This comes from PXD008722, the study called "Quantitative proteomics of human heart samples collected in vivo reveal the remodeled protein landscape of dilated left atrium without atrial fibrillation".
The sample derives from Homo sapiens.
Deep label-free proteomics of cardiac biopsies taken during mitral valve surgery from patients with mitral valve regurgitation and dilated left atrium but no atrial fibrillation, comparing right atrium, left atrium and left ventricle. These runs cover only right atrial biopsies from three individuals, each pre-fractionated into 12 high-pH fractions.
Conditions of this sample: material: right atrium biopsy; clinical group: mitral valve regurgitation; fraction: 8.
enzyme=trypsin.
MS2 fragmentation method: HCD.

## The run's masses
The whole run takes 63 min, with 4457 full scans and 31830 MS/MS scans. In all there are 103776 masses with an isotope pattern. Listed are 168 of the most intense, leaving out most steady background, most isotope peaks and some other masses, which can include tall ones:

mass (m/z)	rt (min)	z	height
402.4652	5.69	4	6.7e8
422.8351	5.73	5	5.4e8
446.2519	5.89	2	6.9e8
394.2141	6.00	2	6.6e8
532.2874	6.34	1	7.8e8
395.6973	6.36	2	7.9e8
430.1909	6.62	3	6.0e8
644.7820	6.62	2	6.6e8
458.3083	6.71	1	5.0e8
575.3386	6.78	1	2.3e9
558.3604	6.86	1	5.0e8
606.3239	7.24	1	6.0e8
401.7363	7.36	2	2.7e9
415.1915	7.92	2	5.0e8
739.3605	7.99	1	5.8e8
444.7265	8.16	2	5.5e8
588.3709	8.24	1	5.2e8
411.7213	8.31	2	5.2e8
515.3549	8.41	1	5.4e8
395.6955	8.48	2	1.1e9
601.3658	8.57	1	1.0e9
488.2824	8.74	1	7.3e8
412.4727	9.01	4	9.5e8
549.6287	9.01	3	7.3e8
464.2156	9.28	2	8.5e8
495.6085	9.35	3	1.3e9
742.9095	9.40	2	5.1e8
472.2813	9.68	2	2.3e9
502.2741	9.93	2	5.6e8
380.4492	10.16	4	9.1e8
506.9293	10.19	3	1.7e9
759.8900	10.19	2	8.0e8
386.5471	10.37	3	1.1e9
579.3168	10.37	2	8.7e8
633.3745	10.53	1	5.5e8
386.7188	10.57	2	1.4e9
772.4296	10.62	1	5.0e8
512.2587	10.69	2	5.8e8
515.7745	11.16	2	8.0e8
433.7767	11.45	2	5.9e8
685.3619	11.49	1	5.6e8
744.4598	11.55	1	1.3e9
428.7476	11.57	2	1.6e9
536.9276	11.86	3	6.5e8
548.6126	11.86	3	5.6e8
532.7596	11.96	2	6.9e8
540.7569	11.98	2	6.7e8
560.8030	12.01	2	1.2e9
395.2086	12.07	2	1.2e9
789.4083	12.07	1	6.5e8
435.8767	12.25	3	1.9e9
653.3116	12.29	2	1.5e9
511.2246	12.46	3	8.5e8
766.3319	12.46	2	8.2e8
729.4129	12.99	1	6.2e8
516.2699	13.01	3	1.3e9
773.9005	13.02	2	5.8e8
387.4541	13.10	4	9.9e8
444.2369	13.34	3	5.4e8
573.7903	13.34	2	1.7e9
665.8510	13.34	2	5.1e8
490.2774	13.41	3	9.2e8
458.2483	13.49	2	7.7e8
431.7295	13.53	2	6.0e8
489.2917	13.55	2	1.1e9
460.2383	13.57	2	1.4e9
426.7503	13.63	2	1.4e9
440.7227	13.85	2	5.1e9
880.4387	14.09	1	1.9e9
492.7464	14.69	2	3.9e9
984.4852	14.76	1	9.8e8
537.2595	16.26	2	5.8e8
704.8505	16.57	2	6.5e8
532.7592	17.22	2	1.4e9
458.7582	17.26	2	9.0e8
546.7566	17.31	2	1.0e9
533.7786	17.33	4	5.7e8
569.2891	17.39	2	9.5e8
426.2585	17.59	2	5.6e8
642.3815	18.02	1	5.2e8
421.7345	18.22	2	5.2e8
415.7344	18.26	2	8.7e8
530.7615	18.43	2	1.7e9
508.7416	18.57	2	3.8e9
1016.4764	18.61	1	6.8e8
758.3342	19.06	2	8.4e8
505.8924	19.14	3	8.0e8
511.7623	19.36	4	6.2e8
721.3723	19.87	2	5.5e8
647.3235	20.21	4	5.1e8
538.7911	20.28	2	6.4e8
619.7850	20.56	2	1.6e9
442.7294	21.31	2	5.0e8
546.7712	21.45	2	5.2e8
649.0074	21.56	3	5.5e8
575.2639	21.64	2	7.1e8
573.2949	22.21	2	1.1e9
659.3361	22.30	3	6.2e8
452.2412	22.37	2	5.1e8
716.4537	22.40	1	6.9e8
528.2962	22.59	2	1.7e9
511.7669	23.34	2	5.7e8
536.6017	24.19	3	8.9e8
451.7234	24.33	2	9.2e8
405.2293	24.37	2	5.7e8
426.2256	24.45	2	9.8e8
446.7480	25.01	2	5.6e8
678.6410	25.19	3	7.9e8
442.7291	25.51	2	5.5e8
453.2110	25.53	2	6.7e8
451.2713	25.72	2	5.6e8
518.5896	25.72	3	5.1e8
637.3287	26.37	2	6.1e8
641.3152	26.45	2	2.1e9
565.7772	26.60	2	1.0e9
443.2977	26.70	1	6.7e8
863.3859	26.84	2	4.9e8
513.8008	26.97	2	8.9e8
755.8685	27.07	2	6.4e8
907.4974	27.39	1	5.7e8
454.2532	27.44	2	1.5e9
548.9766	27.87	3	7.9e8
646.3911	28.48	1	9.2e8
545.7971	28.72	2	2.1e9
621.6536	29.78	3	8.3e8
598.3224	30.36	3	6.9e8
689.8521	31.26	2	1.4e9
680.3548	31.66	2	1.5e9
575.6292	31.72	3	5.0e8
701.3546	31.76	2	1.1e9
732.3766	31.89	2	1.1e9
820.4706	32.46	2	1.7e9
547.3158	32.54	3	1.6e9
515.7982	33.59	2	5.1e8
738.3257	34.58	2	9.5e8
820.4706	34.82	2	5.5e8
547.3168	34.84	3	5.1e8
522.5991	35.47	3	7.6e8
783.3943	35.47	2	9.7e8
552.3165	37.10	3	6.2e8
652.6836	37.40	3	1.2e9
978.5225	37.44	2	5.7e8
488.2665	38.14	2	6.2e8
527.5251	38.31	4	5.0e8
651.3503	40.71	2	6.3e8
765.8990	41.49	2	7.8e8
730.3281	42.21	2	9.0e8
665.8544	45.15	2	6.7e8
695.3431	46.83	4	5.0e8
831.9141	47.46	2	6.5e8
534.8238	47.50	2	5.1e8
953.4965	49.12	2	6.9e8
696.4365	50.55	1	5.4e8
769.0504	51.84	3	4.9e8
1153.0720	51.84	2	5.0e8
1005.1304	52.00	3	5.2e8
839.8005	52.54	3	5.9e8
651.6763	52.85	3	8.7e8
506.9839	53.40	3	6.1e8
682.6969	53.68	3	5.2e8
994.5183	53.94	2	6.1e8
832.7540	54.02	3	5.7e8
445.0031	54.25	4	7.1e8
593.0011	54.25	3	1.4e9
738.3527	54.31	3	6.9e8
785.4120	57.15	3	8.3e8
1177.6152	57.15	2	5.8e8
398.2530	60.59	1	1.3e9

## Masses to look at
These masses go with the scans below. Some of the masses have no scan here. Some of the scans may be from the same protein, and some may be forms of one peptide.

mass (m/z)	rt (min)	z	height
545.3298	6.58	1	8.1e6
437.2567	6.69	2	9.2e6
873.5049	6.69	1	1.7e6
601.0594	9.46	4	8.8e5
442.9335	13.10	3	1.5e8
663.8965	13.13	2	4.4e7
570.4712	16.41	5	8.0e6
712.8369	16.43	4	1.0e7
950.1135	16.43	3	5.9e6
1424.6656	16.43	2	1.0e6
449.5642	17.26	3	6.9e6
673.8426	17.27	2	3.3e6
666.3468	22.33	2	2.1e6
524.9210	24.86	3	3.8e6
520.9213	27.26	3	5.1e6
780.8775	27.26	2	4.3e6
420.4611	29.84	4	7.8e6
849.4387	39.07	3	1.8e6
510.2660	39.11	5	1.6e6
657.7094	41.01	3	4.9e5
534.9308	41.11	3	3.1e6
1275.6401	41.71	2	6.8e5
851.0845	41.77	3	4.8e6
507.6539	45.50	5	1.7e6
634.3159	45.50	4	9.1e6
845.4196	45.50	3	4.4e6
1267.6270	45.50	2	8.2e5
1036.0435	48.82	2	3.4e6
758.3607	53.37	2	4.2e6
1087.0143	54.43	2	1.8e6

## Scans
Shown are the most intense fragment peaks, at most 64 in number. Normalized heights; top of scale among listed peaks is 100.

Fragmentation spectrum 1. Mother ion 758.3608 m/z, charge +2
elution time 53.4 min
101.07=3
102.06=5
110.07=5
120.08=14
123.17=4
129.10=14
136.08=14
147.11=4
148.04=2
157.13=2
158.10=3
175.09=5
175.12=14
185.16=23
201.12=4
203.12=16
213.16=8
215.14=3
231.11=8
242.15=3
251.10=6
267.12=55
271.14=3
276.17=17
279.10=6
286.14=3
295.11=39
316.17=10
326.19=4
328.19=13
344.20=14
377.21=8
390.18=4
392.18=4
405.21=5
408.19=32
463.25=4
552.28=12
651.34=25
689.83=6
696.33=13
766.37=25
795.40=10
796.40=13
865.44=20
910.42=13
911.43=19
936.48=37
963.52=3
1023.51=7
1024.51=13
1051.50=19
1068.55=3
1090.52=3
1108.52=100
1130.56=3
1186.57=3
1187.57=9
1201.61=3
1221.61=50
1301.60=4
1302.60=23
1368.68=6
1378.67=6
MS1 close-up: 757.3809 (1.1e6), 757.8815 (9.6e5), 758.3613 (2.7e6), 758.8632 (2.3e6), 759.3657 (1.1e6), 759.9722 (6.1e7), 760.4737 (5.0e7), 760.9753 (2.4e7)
Fragment matches: y1 = 175.12, y2 = 276.17, y3 = 405.21, y4 = 552.28, y5 = 651.34, y6 = 766.37, y7 = 865.44, y8 = 936.48, y9 = 1051.50, y10 = 1108.52, y11 = 1221.61, y12 = 1368.68, b2 = 295.11, b3 = 408.19, y10-H2O = 1090.52, b2-CH4SO = 231.11, b3-CH4SO = 344.20, b3-H2O = 390.18, a2 = 267.12, internal-LGD = 286.14, imm E = 102.06, imm F = 120.08
Matches:
#1 M[Oxidation]FLGDAVDVFETR, firm, 99%
From: Nucleoporin p58/p45 (NUP58, Q9BVL2)
Likely interfering peptide: LVDYLDVGFDTTR (2+, m/z 757.38): b2 = 213.16, b3 = 328.19, y3 = 377.21, y6 = 696.33, y7 = 795.40, y8 = 910.42, y9 = 1023.51, y10 = 1186.57, y11 = 1301.60

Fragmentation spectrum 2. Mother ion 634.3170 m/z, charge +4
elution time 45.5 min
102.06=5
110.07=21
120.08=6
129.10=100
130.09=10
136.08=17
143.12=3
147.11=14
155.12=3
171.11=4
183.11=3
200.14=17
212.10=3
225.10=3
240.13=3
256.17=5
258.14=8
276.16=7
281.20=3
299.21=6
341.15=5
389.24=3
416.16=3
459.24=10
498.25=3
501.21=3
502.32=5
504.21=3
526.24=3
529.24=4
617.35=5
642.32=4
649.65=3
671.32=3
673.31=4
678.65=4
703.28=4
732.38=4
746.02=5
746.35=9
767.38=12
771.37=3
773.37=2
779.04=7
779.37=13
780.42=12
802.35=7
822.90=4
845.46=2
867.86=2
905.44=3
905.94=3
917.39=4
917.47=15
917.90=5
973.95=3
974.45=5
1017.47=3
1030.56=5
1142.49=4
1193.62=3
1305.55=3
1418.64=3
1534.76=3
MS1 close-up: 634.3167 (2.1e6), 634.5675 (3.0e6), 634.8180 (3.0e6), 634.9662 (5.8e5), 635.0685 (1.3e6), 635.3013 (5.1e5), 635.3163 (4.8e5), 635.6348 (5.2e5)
Fragment matches: y1 = 147.11, y2 = 276.16, y3 = 389.24, y4 = 502.32, y5 = 617.35, y6 = 780.42, y7 = 917.47, y7 2+ = 459.24, y8 = 1030.56, y9 = 1193.62, y12 2+ = 767.38, y14 2+ = 905.44, y15 3+ = 649.65, y16 2+ = 1017.47, y16 3+ = 678.65, y18 3+ = 746.02, y19 3+ = 779.04, b2 = 200.14, b3 = 299.21, b12 2+ = 671.32, y1-H2O = 129.10, y1-NH3 = 130.09, y2-H2O = 258.14, y13-H2O 2+ = 822.90, b2-NH3 = 183.11, b3-H2O = 281.20, internal-VA-CO = 143.12, internal-VA = 171.11, internal-PN = 212.10, internal-SH = 225.10, internal-EPN = 341.15, internal-HYD = 416.16, internal-SHFE = 501.21, internal-PNEY = 504.21, internal-IHYD = 529.24, imm E = 102.06, imm H = 110.07, imm F = 120.08, imm Y = 136.08, y18 3+ isotope = 746.35, y19 3+ isotope = 779.37, y14 2+ isotope = 905.94
Matches:
#1 AKVAMSHFEPNEYIHYDLLEK, firm, 99%
From: Aconitate hydratase, mitochondrial (ACO2, Q99798)

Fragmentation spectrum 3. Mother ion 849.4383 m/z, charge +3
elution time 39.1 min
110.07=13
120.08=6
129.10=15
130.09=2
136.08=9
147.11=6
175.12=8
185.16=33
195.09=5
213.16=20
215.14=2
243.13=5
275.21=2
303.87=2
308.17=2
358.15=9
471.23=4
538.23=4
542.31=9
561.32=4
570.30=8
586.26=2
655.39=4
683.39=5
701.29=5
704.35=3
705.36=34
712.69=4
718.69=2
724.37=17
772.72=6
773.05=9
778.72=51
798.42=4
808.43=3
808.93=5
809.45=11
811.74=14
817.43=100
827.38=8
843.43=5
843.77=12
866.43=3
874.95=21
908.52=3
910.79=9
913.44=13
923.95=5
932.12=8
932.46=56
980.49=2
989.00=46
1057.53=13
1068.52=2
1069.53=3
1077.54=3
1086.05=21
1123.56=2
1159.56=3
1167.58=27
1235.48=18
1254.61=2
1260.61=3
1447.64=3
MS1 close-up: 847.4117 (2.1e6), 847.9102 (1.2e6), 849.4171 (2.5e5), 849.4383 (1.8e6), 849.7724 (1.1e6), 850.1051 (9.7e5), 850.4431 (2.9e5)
Fragment matches: y1 = 175.12, y9 2+ = 561.32, y14 2+ = 817.43, y15 2+ = 874.95, y16 2+ = 932.46, y17 2+ = 989.00, y18 2+ = 1057.53, y19 2+ = 1086.05, y19 3+ = 724.37, y20 2+ = 1167.58, y20 3+ = 778.72, y21 3+ = 811.74, b2 = 213.16, b5 = 570.30, b6 = 683.39, b7 = 798.42, b8 = 913.44, y14-H2O 2+ = 808.43, y14-NH3 2+ = 808.93, y15-NH3 2+ = 866.43, y16-NH3 2+ = 923.95, y17-NH3 2+ = 980.49, y19-NH3 2+ = 1077.54, a2 = 185.16, a5 = 542.31, a6 = 655.39, precursor-H2O 3+ = 843.43, precursor-NH3 3+ = 843.77, internal-GH = 195.09, internal-EI-CO = 215.14, internal-EI = 243.13, internal-GHL = 308.17, internal-YGH = 358.15, internal-YGHL = 471.23, imm H = 110.07, imm Y = 136.08
Matches:
#1 IVYGHLDDPASQEIERGKSYLR, good, 90%
From: Aconitate hydratase, mitochondrial (ACO2, Q99798)

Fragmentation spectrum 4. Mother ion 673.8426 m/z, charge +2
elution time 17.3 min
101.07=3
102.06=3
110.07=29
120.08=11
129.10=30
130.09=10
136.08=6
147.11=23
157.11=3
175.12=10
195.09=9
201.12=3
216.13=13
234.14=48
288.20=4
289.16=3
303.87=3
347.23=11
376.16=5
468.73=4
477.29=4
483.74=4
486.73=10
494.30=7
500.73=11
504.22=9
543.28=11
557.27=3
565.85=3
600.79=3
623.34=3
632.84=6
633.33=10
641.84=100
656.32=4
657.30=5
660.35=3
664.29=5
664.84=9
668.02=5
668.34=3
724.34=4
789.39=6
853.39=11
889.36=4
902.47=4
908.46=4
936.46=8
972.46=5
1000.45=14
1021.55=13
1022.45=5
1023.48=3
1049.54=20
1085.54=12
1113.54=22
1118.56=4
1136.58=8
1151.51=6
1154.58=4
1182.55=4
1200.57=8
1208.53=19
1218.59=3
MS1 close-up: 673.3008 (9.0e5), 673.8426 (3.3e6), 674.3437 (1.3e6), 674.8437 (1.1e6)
Fragment matches: y1 = 147.11, y2 = 234.14, y3 = 347.23, y4 = 494.30, y5 = 623.34, b5 = 724.34, b6 = 853.39, b7 = 1000.45, b7 2+ = 500.73, b8 = 1113.54, b8 2+ = 557.27, b9 = 1200.57, b9 2+ = 600.79, y1-H2O = 129.10, y1-NH3 = 130.09, y2-H2O = 216.13, b5-CH4SO = 660.35, b6-CH4SO = 789.39, b7-CH4SO = 936.46, b8-CH4SO = 1049.54, b9-CH4SO = 1136.58, b9-H2O = 1182.55, a7 = 972.46, a8 = 1085.54, precursor-CH4SO 2+ = 641.84, precursor-H2O 2+ = 664.84, imm E = 102.06, imm F = 120.08, imm Y = 136.08
Matches:
#1 RKM[Oxidation]YEEFLSK, firm, 99%
From: cAMP-dependent protein kinase type I-alpha regulatory subunit (PRKAR1A, P10644) (or a close relative)

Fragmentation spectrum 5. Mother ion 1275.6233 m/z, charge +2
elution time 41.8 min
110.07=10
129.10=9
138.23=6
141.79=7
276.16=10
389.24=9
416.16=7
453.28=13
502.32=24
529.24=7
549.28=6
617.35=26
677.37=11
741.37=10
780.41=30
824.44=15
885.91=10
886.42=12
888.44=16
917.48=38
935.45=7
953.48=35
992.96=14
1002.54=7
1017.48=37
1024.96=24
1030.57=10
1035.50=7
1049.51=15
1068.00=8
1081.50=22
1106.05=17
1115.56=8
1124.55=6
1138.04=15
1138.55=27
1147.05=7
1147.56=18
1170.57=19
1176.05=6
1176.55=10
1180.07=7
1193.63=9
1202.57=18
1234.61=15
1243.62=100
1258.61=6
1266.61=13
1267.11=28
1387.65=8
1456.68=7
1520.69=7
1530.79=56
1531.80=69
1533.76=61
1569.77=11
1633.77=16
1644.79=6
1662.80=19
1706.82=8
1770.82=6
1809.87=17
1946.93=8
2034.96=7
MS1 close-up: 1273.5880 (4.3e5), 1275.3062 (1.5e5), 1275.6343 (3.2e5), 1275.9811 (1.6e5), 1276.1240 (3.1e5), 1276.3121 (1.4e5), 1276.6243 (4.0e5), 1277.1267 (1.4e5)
Against scan 2, this peptide measures about 15.99 Da heavier. Recurring here: that scan's y2, y3, y4, y5, y6, y7 and y9.
Fragment matches: y2 = 276.16, y3 = 389.24, y4 = 502.32, y5 = 617.35, y6 = 780.41, y7 = 917.48, y9 = 1193.63, y12 = 1533.76, y13 = 1662.80, y14 = 1809.87, y15 = 1946.93, y19 2+ = 1176.05, b7 = 741.37, b8 = 888.44, b9 = 1017.48, b13 = 1520.69, b14 = 1633.77, b15 = 1770.82, b15 2+ = 885.91, b17 2+ = 1024.96, b18 2+ = 1081.50, b19 2+ = 1138.04, b20 2+ = 1202.57, y1-H2O = 129.10, y13-H2O = 1644.79, b5-CH4SO = 453.28, b7-CH4SO = 677.37, b8-CH4SO = 824.44, b9-CH4SO = 953.48, b13-CH4SO = 1456.68, b14-CH4SO = 1569.77, b15-CH4SO = 1706.82, precursor-CH4SO 2+ = 1243.62, precursor-H2O 2+ = 1266.61, precursor-NH3 2+ = 1267.11, internal-HYD = 416.16, internal-IHYD = 529.24, imm H = 110.07, b15 2+ isotope = 886.42, b19 2+ isotope = 1138.55, y19 2+ isotope = 1176.55
Matches:
#1 AKVAM[Oxidation]SHFEPNEYIHYDLLEK, firm, 99%
From: Aconitate hydratase, mitochondrial (ACO2, Q99798)

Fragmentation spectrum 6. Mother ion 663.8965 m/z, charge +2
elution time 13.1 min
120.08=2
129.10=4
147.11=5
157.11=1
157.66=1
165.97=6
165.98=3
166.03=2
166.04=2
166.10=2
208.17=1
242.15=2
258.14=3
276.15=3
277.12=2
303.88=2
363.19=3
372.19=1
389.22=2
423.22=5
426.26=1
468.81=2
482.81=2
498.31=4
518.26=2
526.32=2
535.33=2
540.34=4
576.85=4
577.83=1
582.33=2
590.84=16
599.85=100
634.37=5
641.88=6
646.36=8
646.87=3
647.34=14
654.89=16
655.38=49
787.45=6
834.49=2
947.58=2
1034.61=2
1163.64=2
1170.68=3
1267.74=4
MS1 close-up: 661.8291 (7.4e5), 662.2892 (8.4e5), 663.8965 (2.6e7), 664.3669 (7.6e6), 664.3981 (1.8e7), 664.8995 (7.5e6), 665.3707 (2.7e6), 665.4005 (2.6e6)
Fragment matches: y1 = 147.11, y2 = 276.15, y3 = 363.19, y7 = 787.45, y10 = 1170.68, b4 = 540.34, b7 2+ = 426.26, b8 2+ = 482.81, b9 2+ = 526.32, b10 2+ = 590.84, y1-H2O = 129.10, y2-H2O = 258.14, y10-H2O 2+ = 576.85, b7-NH3 = 834.49, b8-NH3 = 947.58, b9-NH3 = 1034.61, b10-NH3 = 1163.64, b10-NH3 2+ = 582.33, precursor-H2O 2+ = 654.89, precursor-NH3 2+ = 655.38
Matches:
#1 RLNRPLTLSEK, firm, 99%
From: Aconitate hydratase, mitochondrial (ACO2, Q99798)

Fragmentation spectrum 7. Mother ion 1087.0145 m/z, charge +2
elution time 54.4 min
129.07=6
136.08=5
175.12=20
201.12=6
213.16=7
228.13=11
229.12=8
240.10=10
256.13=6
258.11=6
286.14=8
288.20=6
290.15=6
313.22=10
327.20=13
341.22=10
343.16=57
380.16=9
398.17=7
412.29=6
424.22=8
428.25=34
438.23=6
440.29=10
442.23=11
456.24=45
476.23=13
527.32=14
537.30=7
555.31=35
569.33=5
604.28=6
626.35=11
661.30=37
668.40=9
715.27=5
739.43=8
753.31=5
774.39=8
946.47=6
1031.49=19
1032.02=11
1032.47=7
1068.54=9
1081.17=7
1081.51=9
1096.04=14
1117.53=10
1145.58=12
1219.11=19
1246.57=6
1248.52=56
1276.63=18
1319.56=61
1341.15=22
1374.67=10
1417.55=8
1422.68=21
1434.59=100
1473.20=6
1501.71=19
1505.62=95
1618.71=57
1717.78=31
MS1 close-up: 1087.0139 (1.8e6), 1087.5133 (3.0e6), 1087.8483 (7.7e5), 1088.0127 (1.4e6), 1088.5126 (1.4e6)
Fragment matches: y1 = 175.12, y2 = 290.15, y3 = 476.23, y4 = 604.28, y5 = 661.30, y6 = 774.39, y10 = 1248.52, y11 = 1319.56, y12 = 1434.59, y13 = 1505.62, y13 2+ = 753.31, y14 = 1618.71, y15 = 1717.78, b2 = 229.12, b3 = 286.14, b4 = 343.16, b5 = 456.24, b6 = 555.31, b7 = 668.40, b8 = 739.43, b5-H2O = 438.23, b6-H2O = 537.30, a2 = 201.12, a5 = 428.25, a6 = 527.32, internal-IV = 213.16, internal-LGG = 228.13, internal-AN[Deamidated]A = 258.11, internal-GGIV = 327.20, internal-LGGI = 341.22
Matches:
#1 DLGGIVLAN[Deamidated]AC[Carbamidomethyl]GPC[Carbamidomethyl]IGQWDR, firm, 99%
From: Aconitate hydratase, mitochondrial (ACO2, Q99798)

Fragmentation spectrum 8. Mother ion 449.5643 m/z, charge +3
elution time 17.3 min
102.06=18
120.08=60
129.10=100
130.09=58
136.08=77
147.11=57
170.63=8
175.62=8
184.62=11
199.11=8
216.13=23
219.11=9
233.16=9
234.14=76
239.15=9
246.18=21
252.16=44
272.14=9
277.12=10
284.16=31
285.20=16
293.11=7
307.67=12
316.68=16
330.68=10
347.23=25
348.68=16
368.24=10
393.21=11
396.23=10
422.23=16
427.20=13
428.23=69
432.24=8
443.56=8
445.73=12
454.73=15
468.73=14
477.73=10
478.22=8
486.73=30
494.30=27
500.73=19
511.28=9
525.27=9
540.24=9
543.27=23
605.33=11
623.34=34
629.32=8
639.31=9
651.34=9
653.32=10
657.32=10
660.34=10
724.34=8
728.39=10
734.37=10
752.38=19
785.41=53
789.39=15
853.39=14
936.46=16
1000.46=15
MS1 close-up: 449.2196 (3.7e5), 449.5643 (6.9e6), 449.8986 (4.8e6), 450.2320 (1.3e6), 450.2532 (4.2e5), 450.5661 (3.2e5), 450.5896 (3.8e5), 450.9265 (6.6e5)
Same neutral mass as scan 4, at another charge and at about the same time. Recurring here: scan 4's b6, b7, b7 2+, y1, y2, y3, y4 and y5.
Fragment matches: y1 = 147.11, y2 = 234.14, y3 = 347.23, y4 = 494.30, y5 = 623.34, y6 = 752.38, b2 = 285.20, b3 = 432.24, b5 = 724.34, b6 = 853.39, b6 2+ = 427.20, b7 = 1000.46, b7 2+ = 500.73, y1-H2O = 129.10, y1-NH3 = 130.09, y2-H2O = 216.13, y5-H2O = 605.33, y6-H2O = 734.37, b3-CH4SO = 368.24, b5-CH4SO = 660.34, b6-CH4SO = 789.39, b7-CH4SO = 936.46, precursor-CH4SO 3+ = 428.23, precursor-H2O 3+ = 443.56, internal-EF = 277.12, internal-YE = 293.11, imm E = 102.06, imm F = 120.08, imm Y = 136.08
Matches:
#1 RKM[Oxidation]YEEFLSK, firm, 99%
From: cAMP-dependent protein kinase type I-alpha regulatory subunit (PRKAR1A, P10644) (or a close relative)

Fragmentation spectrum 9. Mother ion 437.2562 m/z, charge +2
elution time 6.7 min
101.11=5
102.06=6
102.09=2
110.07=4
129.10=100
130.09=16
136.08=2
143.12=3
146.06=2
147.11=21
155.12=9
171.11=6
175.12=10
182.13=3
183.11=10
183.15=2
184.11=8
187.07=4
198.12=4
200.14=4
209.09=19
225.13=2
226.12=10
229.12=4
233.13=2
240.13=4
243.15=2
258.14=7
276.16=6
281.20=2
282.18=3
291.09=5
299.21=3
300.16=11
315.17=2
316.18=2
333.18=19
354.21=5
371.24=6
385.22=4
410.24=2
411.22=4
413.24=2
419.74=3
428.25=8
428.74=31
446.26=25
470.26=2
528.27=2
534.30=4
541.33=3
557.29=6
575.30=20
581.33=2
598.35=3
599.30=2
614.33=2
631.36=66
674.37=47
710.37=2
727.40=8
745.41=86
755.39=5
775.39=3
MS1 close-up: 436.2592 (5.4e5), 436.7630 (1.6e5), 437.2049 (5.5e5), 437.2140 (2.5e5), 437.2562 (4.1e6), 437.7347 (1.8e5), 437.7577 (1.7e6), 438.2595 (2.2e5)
Fragment matches: y1 = 147.11, y2 = 276.16, y3 = 333.18, y4 = 446.26, y5 = 575.30, y6 = 674.37, y7 = 745.41, b2 = 200.14, b3 = 299.21, b4 = 428.25, b5 = 541.33, b6 = 598.35, b7 = 727.40, y1-H2O = 129.10, y1-NH3 = 130.09, y2-H2O = 258.14, y3-H2O = 315.17, y5-H2O = 557.29, b2-H2O = 182.13, b2-NH3 = 183.11, b3-H2O = 281.20, b3-NH3 = 282.18, b4-H2O = 410.24, b4-NH3 = 411.22, b6-NH3 = 581.33, b7-NH3 = 710.37, a1 = 101.11, precursor-NH3 2+ = 428.74, internal-AV-CO = 143.12, internal-AV = 171.11, internal-GE = 187.07, internal-VE = 229.12, internal-AVE = 300.16, internal-AVEL = 413.24, imm E = 102.06
Matches:
#1 KAVELGEK, firm, 99%
From: Ubiquitin carboxyl-terminal hydrolase 7 (USP7, Q93009)

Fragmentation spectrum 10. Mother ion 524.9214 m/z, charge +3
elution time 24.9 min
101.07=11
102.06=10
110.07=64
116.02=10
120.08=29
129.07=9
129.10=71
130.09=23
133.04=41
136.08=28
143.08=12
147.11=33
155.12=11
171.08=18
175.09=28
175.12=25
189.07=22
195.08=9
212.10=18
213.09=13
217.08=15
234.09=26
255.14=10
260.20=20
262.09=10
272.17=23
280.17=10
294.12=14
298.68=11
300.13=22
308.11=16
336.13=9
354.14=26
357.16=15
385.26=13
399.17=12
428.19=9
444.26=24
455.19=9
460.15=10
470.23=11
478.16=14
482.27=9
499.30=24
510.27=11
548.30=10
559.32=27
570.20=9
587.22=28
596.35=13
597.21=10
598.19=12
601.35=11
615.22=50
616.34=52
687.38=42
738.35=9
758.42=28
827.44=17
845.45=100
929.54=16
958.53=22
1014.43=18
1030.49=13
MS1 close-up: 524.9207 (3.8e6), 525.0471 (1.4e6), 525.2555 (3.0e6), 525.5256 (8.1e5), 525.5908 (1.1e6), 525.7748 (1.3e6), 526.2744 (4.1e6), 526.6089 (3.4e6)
Fragment matches: y1 = 147.11, y2 = 260.20, y4 = 559.32, y4 2+ = 280.17, y5 = 616.34, y6 = 687.38, y7 = 758.42, y8 = 845.45, y9 = 958.53, y10 2+ = 548.30, b2 = 262.09, b4 = 478.16, b5 = 615.22, b5 2+ = 308.11, b10 = 1014.43, y1-H2O = 129.10, y1-NH3 = 130.09, y3-H2O = 444.26, y8-H2O = 827.44, b4-H2O = 460.15, b5-H2O = 597.21, b7-H2O 2+ = 399.17, a1 = 133.04, a2 = 234.09, a5 = 587.22, internal-AG-CO = 101.07, internal-AG = 129.07, internal-AA = 143.08, internal-TD = 217.08, internal-PW[Oxidation] = 300.13, internal-TDH-H2O = 336.13, internal-TDH = 354.14, internal-GPW[Oxidation] = 357.16, internal-AGPW[Oxidation] = 428.19, internal-TTDH = 455.19, imm H = 110.07
Matches:
#1 C[Carbamidomethyl]TTDHISAAGPW[Oxidation]LK, fair, 70%
#2 C[Carbamidomethyl]TTDHISAAGP[Oxidation]WLK, speculative, 5%
#3 something unlisted, speculative, 25%
From: Aconitate hydratase, mitochondrial (ACO2, Q99798), if the peptide is right

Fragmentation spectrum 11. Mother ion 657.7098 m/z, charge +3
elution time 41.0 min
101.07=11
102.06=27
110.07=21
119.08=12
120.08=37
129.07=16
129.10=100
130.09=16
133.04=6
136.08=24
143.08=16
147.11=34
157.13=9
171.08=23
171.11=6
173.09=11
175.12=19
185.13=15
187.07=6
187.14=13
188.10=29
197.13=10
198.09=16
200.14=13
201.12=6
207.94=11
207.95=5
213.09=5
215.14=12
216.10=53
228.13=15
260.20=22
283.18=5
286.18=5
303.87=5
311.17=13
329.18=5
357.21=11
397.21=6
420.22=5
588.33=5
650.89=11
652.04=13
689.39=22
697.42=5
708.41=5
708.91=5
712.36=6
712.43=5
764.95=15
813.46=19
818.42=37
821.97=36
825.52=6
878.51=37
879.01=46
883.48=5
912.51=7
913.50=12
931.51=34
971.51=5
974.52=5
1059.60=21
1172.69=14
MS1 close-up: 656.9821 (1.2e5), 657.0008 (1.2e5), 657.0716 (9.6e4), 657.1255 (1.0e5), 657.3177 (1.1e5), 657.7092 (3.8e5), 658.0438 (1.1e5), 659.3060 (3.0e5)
Fragment matches: y1 = 147.11, y2 = 260.20, y5 = 588.33, y6 = 689.39, y7 = 818.42, y8 = 931.51, y9 = 1059.60, y10 = 1172.69, y11 2+ = 650.89, y12 2+ = 708.41, y13 2+ = 764.95, y14 2+ = 821.97, y15 2+ = 878.51, b2 = 216.10, b3 = 329.18, b8 = 912.51, y1-H2O = 129.10, y1-NH3 = 130.09, y8-H2O = 913.50, y14-NH3 2+ = 813.46, b2-H2O = 198.09, b3-H2O = 311.17, a2 = 188.10, precursor-NH3 3+ = 652.04, internal-TA = 173.09, internal-TL-CO = 187.14, internal-TL-H2O = 197.13, internal-LN-CO = 200.14, internal-TL = 215.14, internal-LN = 228.13, internal-IDK = 357.21, imm Q = 101.07, imm E = 102.06, y12 2+ isotope = 708.91, y15 2+ isotope = 879.01
Matches:
#1 NTLNIDKLKIETAQELK, firm, 99%
From: Nucleoporin p58/p45 (NUP58, Q9BVL2)

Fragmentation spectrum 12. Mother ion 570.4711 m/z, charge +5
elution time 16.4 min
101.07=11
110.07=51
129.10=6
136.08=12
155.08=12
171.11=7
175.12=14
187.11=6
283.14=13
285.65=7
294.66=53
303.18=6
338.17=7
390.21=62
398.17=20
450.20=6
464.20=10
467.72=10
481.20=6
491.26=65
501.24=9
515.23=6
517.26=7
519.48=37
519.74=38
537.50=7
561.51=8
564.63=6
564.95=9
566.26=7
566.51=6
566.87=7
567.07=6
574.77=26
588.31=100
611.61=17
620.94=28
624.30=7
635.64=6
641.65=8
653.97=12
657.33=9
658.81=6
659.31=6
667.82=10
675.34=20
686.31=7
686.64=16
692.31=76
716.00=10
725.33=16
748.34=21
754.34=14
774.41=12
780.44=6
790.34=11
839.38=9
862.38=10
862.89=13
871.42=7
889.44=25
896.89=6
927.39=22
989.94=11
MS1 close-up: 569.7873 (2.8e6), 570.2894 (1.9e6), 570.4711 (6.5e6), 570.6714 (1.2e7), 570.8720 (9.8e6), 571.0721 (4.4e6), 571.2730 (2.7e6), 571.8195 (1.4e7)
Fragment matches: y1 = 175.12, y2 = 303.18, y3 = 390.21, y4 = 491.26, y5 = 588.31, y5 2+ = 294.66, y6 = 675.34, y6 2+ = 338.17, y7 = 774.41, y8 = 889.44, b2 = 155.08, b3 = 283.14, b4 = 398.17, b7 = 790.34, b8 = 927.39, b8 2+ = 464.20, b16 2+ = 862.38, b17 3+ = 620.94, b18 3+ = 653.97, b19 3+ = 692.31, b20 3+ = 725.33, b21 3+ = 754.34, y5-H2O 2+ = 285.65, y6-H2O = 657.33, y8-H2O = 871.42, b5-H2O = 481.20, precursor-H2O 5+ = 566.87, precursor-NH3 5+ = 567.07, internal-VS = 187.11, imm Q = 101.07, imm H = 110.07, imm Y = 136.08, b16 2+ isotope = 862.89
Matches:
#1 PGQDTYQHPPKDSSGQHVDVSPTSQR, firm, 99%
From: Aconitate hydratase, mitochondrial (ACO2, Q99798)

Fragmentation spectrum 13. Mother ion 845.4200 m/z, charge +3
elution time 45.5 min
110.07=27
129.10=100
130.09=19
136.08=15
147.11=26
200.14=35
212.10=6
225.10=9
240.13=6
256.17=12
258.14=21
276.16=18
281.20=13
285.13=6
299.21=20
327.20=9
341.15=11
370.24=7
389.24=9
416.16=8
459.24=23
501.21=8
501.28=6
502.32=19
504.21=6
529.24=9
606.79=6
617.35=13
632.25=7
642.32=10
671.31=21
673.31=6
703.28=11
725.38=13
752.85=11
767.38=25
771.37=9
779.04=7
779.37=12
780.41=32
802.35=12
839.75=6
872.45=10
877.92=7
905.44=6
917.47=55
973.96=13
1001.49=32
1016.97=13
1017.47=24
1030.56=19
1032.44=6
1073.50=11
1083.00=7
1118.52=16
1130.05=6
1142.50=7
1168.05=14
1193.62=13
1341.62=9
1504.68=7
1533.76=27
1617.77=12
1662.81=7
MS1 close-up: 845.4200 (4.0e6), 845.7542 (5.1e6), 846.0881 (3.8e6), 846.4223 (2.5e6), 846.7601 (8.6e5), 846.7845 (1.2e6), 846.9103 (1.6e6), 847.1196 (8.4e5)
Same neutral mass as scan 2, at another charge and at about the same time. Shared peaks include scan 2's y6, y7, y7 2+, y8, y9, y12 2+, y14 2+ and y19 3+.
Fragment matches: y1 = 147.11, y2 = 276.16, y3 = 389.24, y4 = 502.32, y5 = 617.35, y6 = 780.41, y7 = 917.47, y7 2+ = 459.24, y8 = 1030.56, y9 = 1193.62, y12 = 1533.76, y12 2+ = 767.38, y13 = 1662.81, y14 2+ = 905.44, y15 2+ = 973.96, y17 2+ = 1083.00, y18 2+ = 1118.52, y19 2+ = 1168.05, y19 3+ = 779.04, b2 = 200.14, b3 = 299.21, b4 = 370.24, b5 = 501.28, b7 = 725.38, b8 = 872.45, b9 = 1001.49, b11 2+ = 606.79, b12 = 1341.62, b12 2+ = 671.31, b13 = 1504.68, b13 2+ = 752.85, b14 = 1617.77, b15 2+ = 877.92, b17 2+ = 1016.97, b18 2+ = 1073.50, b19 2+ = 1130.05, y1-H2O = 129.10, y1-NH3 = 130.09, y2-H2O = 258.14, b3-H2O = 281.20, precursor-NH3 3+ = 839.75, internal-PN = 212.10, internal-SH = 225.10, internal-HF = 285.13, internal-EPN = 341.15, internal-HYD = 416.16, internal-SHFE = 501.21, internal-PNEY = 504.21, internal-IHYD = 529.24, imm H = 110.07, imm Y = 136.08, y19 3+ isotope = 779.37, b17 2+ isotope = 1017.47
Matches:
#1 AKVAMSHFEPNEYIHYDLLEK, firm, 99%
From: Aconitate hydratase, mitochondrial (ACO2, Q99798)

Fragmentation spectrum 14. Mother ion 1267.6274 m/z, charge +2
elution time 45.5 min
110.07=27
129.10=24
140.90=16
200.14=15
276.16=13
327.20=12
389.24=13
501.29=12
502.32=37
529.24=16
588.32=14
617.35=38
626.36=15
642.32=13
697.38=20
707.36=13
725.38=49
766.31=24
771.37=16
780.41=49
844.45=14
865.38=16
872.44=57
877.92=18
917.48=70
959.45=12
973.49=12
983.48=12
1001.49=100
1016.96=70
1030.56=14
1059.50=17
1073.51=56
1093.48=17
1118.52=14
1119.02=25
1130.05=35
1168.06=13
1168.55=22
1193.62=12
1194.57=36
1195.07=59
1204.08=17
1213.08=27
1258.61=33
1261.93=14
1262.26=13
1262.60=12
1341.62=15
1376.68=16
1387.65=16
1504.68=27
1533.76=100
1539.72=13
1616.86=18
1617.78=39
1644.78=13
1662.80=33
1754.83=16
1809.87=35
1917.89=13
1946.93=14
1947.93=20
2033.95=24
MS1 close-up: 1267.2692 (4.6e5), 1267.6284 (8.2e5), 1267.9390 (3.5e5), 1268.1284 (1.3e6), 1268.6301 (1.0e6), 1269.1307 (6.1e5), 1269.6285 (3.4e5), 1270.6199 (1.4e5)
The same neutral mass as scan 2, at another charge and at about the same time. Recurring here: that scan's y2, y3, y4, y5, y6, y7, y8 and y9.
Fragment matches: y2 = 276.16, y3 = 389.24, y4 = 502.32, y5 = 617.35, y6 = 780.41, y7 = 917.48, y8 = 1030.56, y9 = 1193.62, y12 = 1533.76, y13 = 1662.80, y14 = 1809.87, y15 = 1946.93, y16 = 2033.95, y18 2+ = 1118.52, y19 2+ = 1168.06, b2 = 200.14, b5 = 501.29, b6 = 588.32, b7 = 725.38, b8 = 872.44, b9 = 1001.49, b12 = 1341.62, b13 = 1504.68, b14 = 1617.78, b15 = 1754.83, b15 2+ = 877.92, b16 = 1917.89, b16 2+ = 959.45, b17 2+ = 1016.96, b18 2+ = 1073.51, b19 2+ = 1130.05, b20 2+ = 1194.57, y1-H2O = 129.10, y13-H2O = 1644.78, b7-H2O = 707.36, b9-H2O = 983.48, a7 = 697.38, a8 = 844.45, a9 = 973.49, precursor-H2O 2+ = 1258.61, internal-IHYD = 529.24, imm H = 110.07, y18 2+ isotope = 1119.02, y19 2+ isotope = 1168.55, b20 2+ isotope = 1195.07, y15 isotope = 1947.93
Matches:
#1 AKVAMSHFEPNEYIHYDLLEK, firm, 99%
From: Aconitate hydratase, mitochondrial (ACO2, Q99798)

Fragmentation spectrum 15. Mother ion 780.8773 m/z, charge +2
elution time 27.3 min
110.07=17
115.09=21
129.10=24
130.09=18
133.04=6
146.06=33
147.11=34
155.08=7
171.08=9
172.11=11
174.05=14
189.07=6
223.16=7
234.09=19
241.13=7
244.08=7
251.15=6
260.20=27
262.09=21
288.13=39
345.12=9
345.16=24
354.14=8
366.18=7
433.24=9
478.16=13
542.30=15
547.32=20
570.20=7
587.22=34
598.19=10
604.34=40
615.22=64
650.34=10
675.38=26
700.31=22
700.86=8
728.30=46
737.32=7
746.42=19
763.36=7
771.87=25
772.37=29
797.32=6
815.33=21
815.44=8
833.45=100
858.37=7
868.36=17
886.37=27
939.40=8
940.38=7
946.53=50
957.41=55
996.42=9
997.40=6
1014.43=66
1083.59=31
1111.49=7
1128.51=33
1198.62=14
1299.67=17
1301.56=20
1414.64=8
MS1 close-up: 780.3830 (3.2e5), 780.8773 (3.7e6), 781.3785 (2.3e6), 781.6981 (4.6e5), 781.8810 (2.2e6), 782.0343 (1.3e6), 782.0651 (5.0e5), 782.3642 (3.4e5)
Fragment matches: y1 = 147.11, y2 = 260.20, y4 = 547.32, y5 = 604.34, y6 = 675.38, y7 = 746.42, y8 = 833.45, y9 = 946.53, y10 = 1083.59, y10 2+ = 542.30, y11 = 1198.62, y12 = 1299.67, y12 2+ = 650.34, y13 2+ = 700.86, b2 = 262.09, b4 = 478.16, b5 = 615.22, b6 = 728.30, b7 = 815.33, b8 = 886.37, b9 = 957.41, b10 = 1014.43, b11 = 1111.49, b12 = 1301.56, b13 = 1414.64, y1-H2O = 129.10, y1-NH3 = 130.09, y3-NH3 = 433.24, y8-H2O = 815.44, b2-H2O = 244.08, b3-H2O = 345.12, b7-H2O = 797.32, b8-H2O = 868.36, b9-H2O = 939.40, b10-H2O = 996.42, a1 = 133.04, a2 = 234.09, a5 = 587.22, a6 = 700.31, a8 = 858.37, precursor-H2O 2+ = 771.87, precursor-NH3 2+ = 772.37, internal-GP = 155.08, internal-HI-CO = 223.16, internal-HI = 251.15, internal-PW[Trp->Kynurenin] = 288.13, internal-GPW[Trp->Kynurenin] = 345.16, internal-TDH = 354.14, internal-DHI = 366.18, imm H = 110.07
Matches:
#1 C[Carbamidomethyl]TTDHISAAGPW[Trp->Kynurenin]LK, good, 90%
From: Aconitate hydratase, mitochondrial (ACO2, Q99798)

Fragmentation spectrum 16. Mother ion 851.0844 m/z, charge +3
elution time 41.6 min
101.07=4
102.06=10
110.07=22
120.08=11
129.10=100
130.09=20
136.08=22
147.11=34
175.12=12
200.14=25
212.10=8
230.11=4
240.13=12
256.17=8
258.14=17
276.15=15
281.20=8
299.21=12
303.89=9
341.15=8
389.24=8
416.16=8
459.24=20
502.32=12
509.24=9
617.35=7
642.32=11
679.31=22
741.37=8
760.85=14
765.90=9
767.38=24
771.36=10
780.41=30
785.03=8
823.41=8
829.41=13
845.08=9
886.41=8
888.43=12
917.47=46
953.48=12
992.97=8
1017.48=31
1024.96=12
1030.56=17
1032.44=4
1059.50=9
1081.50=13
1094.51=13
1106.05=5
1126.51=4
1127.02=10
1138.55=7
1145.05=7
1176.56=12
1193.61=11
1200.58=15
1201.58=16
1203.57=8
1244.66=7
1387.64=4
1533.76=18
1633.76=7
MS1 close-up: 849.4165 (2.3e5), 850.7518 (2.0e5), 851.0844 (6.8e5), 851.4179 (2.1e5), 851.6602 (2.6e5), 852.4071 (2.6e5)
Fragment matches: y1 = 147.11, y2 = 276.15, y3 = 389.24, y4 = 502.32, y5 = 617.35, y6 = 780.41, y7 = 917.47, y7 2+ = 459.24, y8 = 1030.56, y9 = 1193.61, y12 = 1533.76, y12 2+ = 767.38, y18 2+ = 1126.51, b2 = 200.14, b3 = 299.21, b7 = 741.37, b8 = 888.43, b9 = 1017.48, b9 2+ = 509.24, b12 2+ = 679.31, b13 2+ = 760.85, b14 = 1633.76, b17 2+ = 1024.96, b18 2+ = 1081.50, y1-H2O = 129.10, y1-NH3 = 130.09, y2-H2O = 258.14, y18-CH4SO 2+ = 1094.51, b3-H2O = 281.20, b9-CH4SO = 953.48, precursor-CH4SO 3+ = 829.41, precursor-NH3 3+ = 845.08, internal-PN = 212.10, internal-EPN = 341.15, internal-HYD = 416.16, imm E = 102.06, imm H = 110.07, imm F = 120.08, imm Y = 136.08, y18 2+ isotope = 1127.02
Matches:
#1 AKVAM[Oxidation]SHFEPNEYIHYDLLEK isolated at M+1, good, 95%
From: Aconitate hydratase, mitochondrial (ACO2, Q99798)

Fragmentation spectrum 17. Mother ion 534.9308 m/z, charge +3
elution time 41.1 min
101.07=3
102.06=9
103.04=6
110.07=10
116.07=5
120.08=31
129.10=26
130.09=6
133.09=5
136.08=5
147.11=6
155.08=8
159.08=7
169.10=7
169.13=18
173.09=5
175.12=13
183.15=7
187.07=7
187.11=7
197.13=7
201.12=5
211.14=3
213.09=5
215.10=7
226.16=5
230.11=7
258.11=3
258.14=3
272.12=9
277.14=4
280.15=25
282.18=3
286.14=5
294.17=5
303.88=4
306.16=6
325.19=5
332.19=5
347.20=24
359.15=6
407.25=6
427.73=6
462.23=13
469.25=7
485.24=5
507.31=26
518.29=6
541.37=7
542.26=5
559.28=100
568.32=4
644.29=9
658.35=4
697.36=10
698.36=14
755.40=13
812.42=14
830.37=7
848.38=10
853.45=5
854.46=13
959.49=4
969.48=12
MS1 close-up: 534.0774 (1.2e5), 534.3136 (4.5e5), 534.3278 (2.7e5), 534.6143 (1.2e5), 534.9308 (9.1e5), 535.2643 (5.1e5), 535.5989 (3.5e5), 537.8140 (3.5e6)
Fragment matches: y1 = 175.12, y3 = 347.20, y4 = 462.23, y5 = 559.28, y5 2+ = 280.15, y6 = 658.35, y7 = 755.40, y8 = 812.42, y9 = 959.49, b2 = 187.07, b3 = 286.14, b6 = 644.29, b8 = 848.38, y5-NH3 = 542.26, b8-H2O = 830.37, a2 = 159.08, a3 = 258.14, internal-GP = 155.08, internal-PV-CO = 169.13, internal-TA = 173.09, internal-PV = 197.13, internal-VT = 201.12, internal-PD = 213.09, internal-TQ = 230.11, internal-QE = 258.11, internal-TQE = 359.15, imm Q = 101.07, imm E = 102.06, imm F = 120.08
Matches:
#1 N[Deamidated]AVTQEFGPVPDTAR, firm, 98%
From: Aconitate hydratase, mitochondrial (ACO2, Q99798)

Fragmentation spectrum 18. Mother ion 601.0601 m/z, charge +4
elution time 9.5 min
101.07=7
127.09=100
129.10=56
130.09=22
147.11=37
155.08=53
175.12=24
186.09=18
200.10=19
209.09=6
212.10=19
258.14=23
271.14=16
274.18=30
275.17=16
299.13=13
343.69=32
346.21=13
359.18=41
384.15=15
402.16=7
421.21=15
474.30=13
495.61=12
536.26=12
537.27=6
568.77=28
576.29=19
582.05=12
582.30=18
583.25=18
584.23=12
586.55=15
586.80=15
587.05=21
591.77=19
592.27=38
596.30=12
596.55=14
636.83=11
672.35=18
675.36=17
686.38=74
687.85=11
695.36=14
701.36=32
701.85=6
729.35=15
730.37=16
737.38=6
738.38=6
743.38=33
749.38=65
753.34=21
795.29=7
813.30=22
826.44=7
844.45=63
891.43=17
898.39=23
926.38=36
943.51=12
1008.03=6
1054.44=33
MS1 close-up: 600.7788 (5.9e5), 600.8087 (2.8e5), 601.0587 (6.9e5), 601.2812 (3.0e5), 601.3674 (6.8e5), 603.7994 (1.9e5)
Fragment matches: y1 = 147.11, y2 = 275.17, y3 = 346.21, y4 = 474.30, y6 = 686.38, y6 2+ = 343.69, y8 = 844.45, y9 = 943.51, y20 2+ = 1008.03, y20 3+ = 672.35, y21 3+ = 701.36, y22 3+ = 730.37, y23 3+ = 749.38, y24 4+ = 586.55, b2 = 155.08, b3 = 212.10, b4 = 299.13, b16 2+ = 729.35, y1-H2O = 129.10, y1-NH3 = 130.09, y2-NH3 = 258.14, y8-H2O = 826.44, a2 = 127.09, a4 = 271.14, precursor-H2O 4+ = 596.30, precursor-NH3 4+ = 596.55, internal-AQ = 200.10, imm Q = 101.07, y24 4+ isotope = 586.80, y24 4+ 2nd isotope = 587.05
Matches:
#1 GPGSSGTDSTRKPASAVGTPDKAQK isolated at M+1, good, 90%
From: Alpha-protein kinase 3 (ALPK3, Q96L96)

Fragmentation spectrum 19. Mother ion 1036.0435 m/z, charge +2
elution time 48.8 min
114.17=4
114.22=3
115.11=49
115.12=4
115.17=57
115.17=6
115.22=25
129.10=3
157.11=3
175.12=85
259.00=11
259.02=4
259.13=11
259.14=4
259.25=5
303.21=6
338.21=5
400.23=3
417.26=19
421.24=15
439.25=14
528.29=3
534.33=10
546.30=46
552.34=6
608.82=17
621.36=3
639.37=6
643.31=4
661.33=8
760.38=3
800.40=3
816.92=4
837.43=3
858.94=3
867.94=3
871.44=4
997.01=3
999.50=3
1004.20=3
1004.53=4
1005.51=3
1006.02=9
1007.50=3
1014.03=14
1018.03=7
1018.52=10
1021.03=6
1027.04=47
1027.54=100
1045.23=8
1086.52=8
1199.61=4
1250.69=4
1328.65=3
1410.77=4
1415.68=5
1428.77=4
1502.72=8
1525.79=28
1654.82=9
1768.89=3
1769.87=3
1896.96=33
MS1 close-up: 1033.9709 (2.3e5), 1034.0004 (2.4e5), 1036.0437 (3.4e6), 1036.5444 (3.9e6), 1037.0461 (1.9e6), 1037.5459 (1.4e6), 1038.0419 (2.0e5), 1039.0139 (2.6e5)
Fragment matches: y1 = 175.12, y2 = 303.21, y3 = 417.26, y4 = 546.30, y5 = 661.33, y10 2+ = 608.82, y13 2+ = 760.38, y14 2+ = 816.92, b3 = 338.21, b4 = 439.25, b5 = 552.34, b6 = 639.37, b13 = 1410.77, b14 = 1525.79, b15 = 1654.82, b17 = 1896.96, y1-H2O = 157.11, y3-NH3 = 400.23, y4-H2O = 528.29, y5-H2O = 643.31, y6-NH3 = 800.40, y7-NH3 = 871.44, y8-NH3 = 999.50, y9-NH3 = 1086.52, y10-NH3 = 1199.61, y11-NH3 = 1328.65, y12-NH3 = 1415.68, y13-NH3 = 1502.72, y15-NH3 2+ = 858.94, b4-H2O = 421.24, b5-H2O = 534.33, b6-H2O = 621.36, precursor-H2O 2+ = 1027.04, precursor-NH3 2+ = 1027.54
Matches:
#1 [Gln->pyro-Glu]-QLLTLSSELSQARDENKR, firm, 99%
From: Ezrin (EZR, P15311)

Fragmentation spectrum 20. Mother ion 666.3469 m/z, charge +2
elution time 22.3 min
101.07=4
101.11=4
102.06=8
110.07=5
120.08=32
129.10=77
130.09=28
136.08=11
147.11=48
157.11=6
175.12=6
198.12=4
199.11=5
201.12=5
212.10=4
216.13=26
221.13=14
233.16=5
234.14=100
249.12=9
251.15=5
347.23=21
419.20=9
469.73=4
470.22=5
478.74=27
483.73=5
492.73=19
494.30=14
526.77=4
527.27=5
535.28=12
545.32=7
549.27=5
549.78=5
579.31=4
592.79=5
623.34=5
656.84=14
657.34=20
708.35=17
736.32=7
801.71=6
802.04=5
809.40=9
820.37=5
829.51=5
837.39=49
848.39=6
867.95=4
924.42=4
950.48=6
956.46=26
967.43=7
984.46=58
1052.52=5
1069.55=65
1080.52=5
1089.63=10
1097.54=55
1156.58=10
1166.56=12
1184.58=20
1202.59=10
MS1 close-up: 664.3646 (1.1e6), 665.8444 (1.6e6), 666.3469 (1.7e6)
Fragment matches: y1 = 147.11, y2 = 234.14, y3 = 347.23, y4 = 494.30, y5 = 623.34, b4 = 579.31, b5 = 708.35, b6 = 837.39, b6 2+ = 419.20, b7 = 984.46, b7 2+ = 492.73, b8 = 1097.54, b8 2+ = 549.27, b9 = 1184.58, b9 2+ = 592.79, y1-H2O = 129.10, y1-NH3 = 130.09, y2-H2O = 216.13, y9-H2O = 1156.58, b6-NH3 = 820.37, b7-NH3 = 967.43, b7-H2O 2+ = 483.73, b8-NH3 = 1080.52, b9-H2O = 1166.56, a6 = 809.40, a7 = 956.46, a8 = 1069.55, precursor-H2O 2+ = 656.84, precursor-NH3 2+ = 657.34, internal-LS = 201.12, imm K = 101.11, imm E = 102.06, imm F = 120.08, imm Y = 136.08, b8 2+ isotope = 549.78
Matches:
#1 RKMYEEFLSK isolated at M+1, firm, 99%
From: cAMP-dependent protein kinase type I-alpha regulatory subunit (PRKAR1A, P10644) (or a close relative)

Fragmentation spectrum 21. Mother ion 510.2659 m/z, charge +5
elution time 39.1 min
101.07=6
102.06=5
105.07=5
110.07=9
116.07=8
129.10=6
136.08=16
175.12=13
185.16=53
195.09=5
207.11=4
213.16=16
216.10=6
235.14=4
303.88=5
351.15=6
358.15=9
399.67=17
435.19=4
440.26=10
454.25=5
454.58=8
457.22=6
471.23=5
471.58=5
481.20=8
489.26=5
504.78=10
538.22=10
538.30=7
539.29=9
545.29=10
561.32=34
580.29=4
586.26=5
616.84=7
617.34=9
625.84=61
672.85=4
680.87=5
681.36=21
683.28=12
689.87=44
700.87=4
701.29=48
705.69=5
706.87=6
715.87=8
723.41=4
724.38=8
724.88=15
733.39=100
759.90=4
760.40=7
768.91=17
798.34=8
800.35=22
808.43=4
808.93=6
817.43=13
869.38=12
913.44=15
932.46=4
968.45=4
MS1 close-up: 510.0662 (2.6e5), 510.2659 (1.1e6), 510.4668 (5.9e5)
Fragment matches: y1 = 175.12, y4 = 538.30, y6 = 723.41, y7 2+ = 440.26, y8 2+ = 504.78, y9 2+ = 561.32, y10 2+ = 625.84, y11 2+ = 689.87, y12 2+ = 733.39, y12 3+ = 489.26, y13 2+ = 768.91, y14 2+ = 817.43, y14 3+ = 545.29, y16 2+ = 932.46, b2 = 213.16, b8 = 913.44, b8 2+ = 457.22, y10-H2O 2+ = 616.84, y10-NH3 2+ = 617.34, y11-H2O 2+ = 680.87, y11-NH3 2+ = 681.36, y12-H2O 2+ = 724.38, y12-NH3 2+ = 724.88, y13-H2O 2+ = 759.90, y13-NH3 2+ = 760.40, y14-H2O 2+ = 808.43, y14-NH3 2+ = 808.93, a2 = 185.16, internal-GH = 195.09, internal-SQ = 216.10, internal-YGH = 358.15, internal-YGHL = 471.23, internal-HLDD = 481.20, imm Q = 101.07, imm E = 102.06, imm H = 110.07, imm Y = 136.08
Matches:
#1 IVYGHLDDPASQEIERGKSYLR isolated at M+1, firm, 99%
From: Aconitate hydratase, mitochondrial (ACO2, Q99798)

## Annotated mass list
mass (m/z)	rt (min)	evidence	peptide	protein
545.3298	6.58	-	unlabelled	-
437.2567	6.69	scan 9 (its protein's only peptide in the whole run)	KAVELGEK	USP7 (rests on one peptide)
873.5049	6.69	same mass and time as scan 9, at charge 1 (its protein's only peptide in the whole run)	KAVELGEK	USP7 (rests on one peptide)
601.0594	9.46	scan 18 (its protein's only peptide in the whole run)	GPGSSGTDSTRKPASAVGTPDKAQK isolated at M+1	ALPK3 (rests on one peptide)
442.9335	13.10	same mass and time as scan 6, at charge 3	RLNRPLTLSEK	ACO2
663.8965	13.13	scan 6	RLNRPLTLSEK	ACO2
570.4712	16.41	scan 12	PGQDTYQHPPKDSSGQHVDVSPTSQR	ACO2
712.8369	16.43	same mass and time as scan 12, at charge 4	PGQDTYQHPPKDSSGQHVDVSPTSQR	ACO2
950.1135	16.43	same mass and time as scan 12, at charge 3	PGQDTYQHPPKDSSGQHVDVSPTSQR	ACO2
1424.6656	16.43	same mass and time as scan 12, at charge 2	PGQDTYQHPPKDSSGQHVDVSPTSQR	ACO2
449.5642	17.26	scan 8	RKM[Oxidation]YEEFLSK	PRKAR1A (or a close relative)
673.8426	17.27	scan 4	RKM[Oxidation]YEEFLSK	PRKAR1A (or a close relative)
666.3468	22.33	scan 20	RKMYEEFLSK isolated at M+1	PRKAR1A (or a close relative)
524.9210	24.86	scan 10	C[Carbamidomethyl]TTDHISAAGPW[Oxidation]LK (uncertain)	ACO2, if the peptide is right
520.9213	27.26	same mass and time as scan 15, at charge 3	C[Carbamidomethyl]TTDHISAAGPW[Trp->Kynurenin]LK	ACO2
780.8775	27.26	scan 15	C[Carbamidomethyl]TTDHISAAGPW[Trp->Kynurenin]LK	ACO2
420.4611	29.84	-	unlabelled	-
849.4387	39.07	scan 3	IVYGHLDDPASQEIERGKSYLR	ACO2
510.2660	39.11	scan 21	IVYGHLDDPASQEIERGKSYLR isolated at M+1	ACO2
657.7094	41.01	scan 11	NTLNIDKLKIETAQELK	NUP58
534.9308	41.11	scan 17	N[Deamidated]AVTQEFGPVPDTAR	ACO2
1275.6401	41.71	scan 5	AKVAM[Oxidation]SHFEPNEYIHYDLLEK	ACO2
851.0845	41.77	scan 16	AKVAM[Oxidation]SHFEPNEYIHYDLLEK isolated at M+1	ACO2
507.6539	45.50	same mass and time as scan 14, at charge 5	AKVAMSHFEPNEYIHYDLLEK	ACO2
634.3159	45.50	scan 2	AKVAMSHFEPNEYIHYDLLEK	ACO2
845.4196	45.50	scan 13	AKVAMSHFEPNEYIHYDLLEK	ACO2
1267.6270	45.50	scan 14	AKVAMSHFEPNEYIHYDLLEK	ACO2
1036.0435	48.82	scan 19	[Gln->pyro-Glu]-QLLTLSSELSQARDENKR	EZR
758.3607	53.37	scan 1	M[Oxidation]FLGDAVDVFETR	NUP58
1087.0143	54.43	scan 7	DLGGIVLAN[Deamidated]AC[Carbamidomethyl]GPC[Carbamidomethyl]IGQWDR	ACO2

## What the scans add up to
- Scans 1 and 11: 2 peptides of Nucleoporin p58/p45 (NUP58, Q9BVL2). These scans cover residues 304-320 and 423-435 of its 599 residues.
- Scans 2, 3, 5, 6, 7, 12, 13, 14, 15, 16, 17 and 21: 7 peptides of Aconitate hydratase, mitochondrial (ACO2, Q99798). These scans cover residues 30-50, 58-90, 438-457, 539-564, 592-605 and 634-648 of its 780 residues. Scan 10 may belong here too.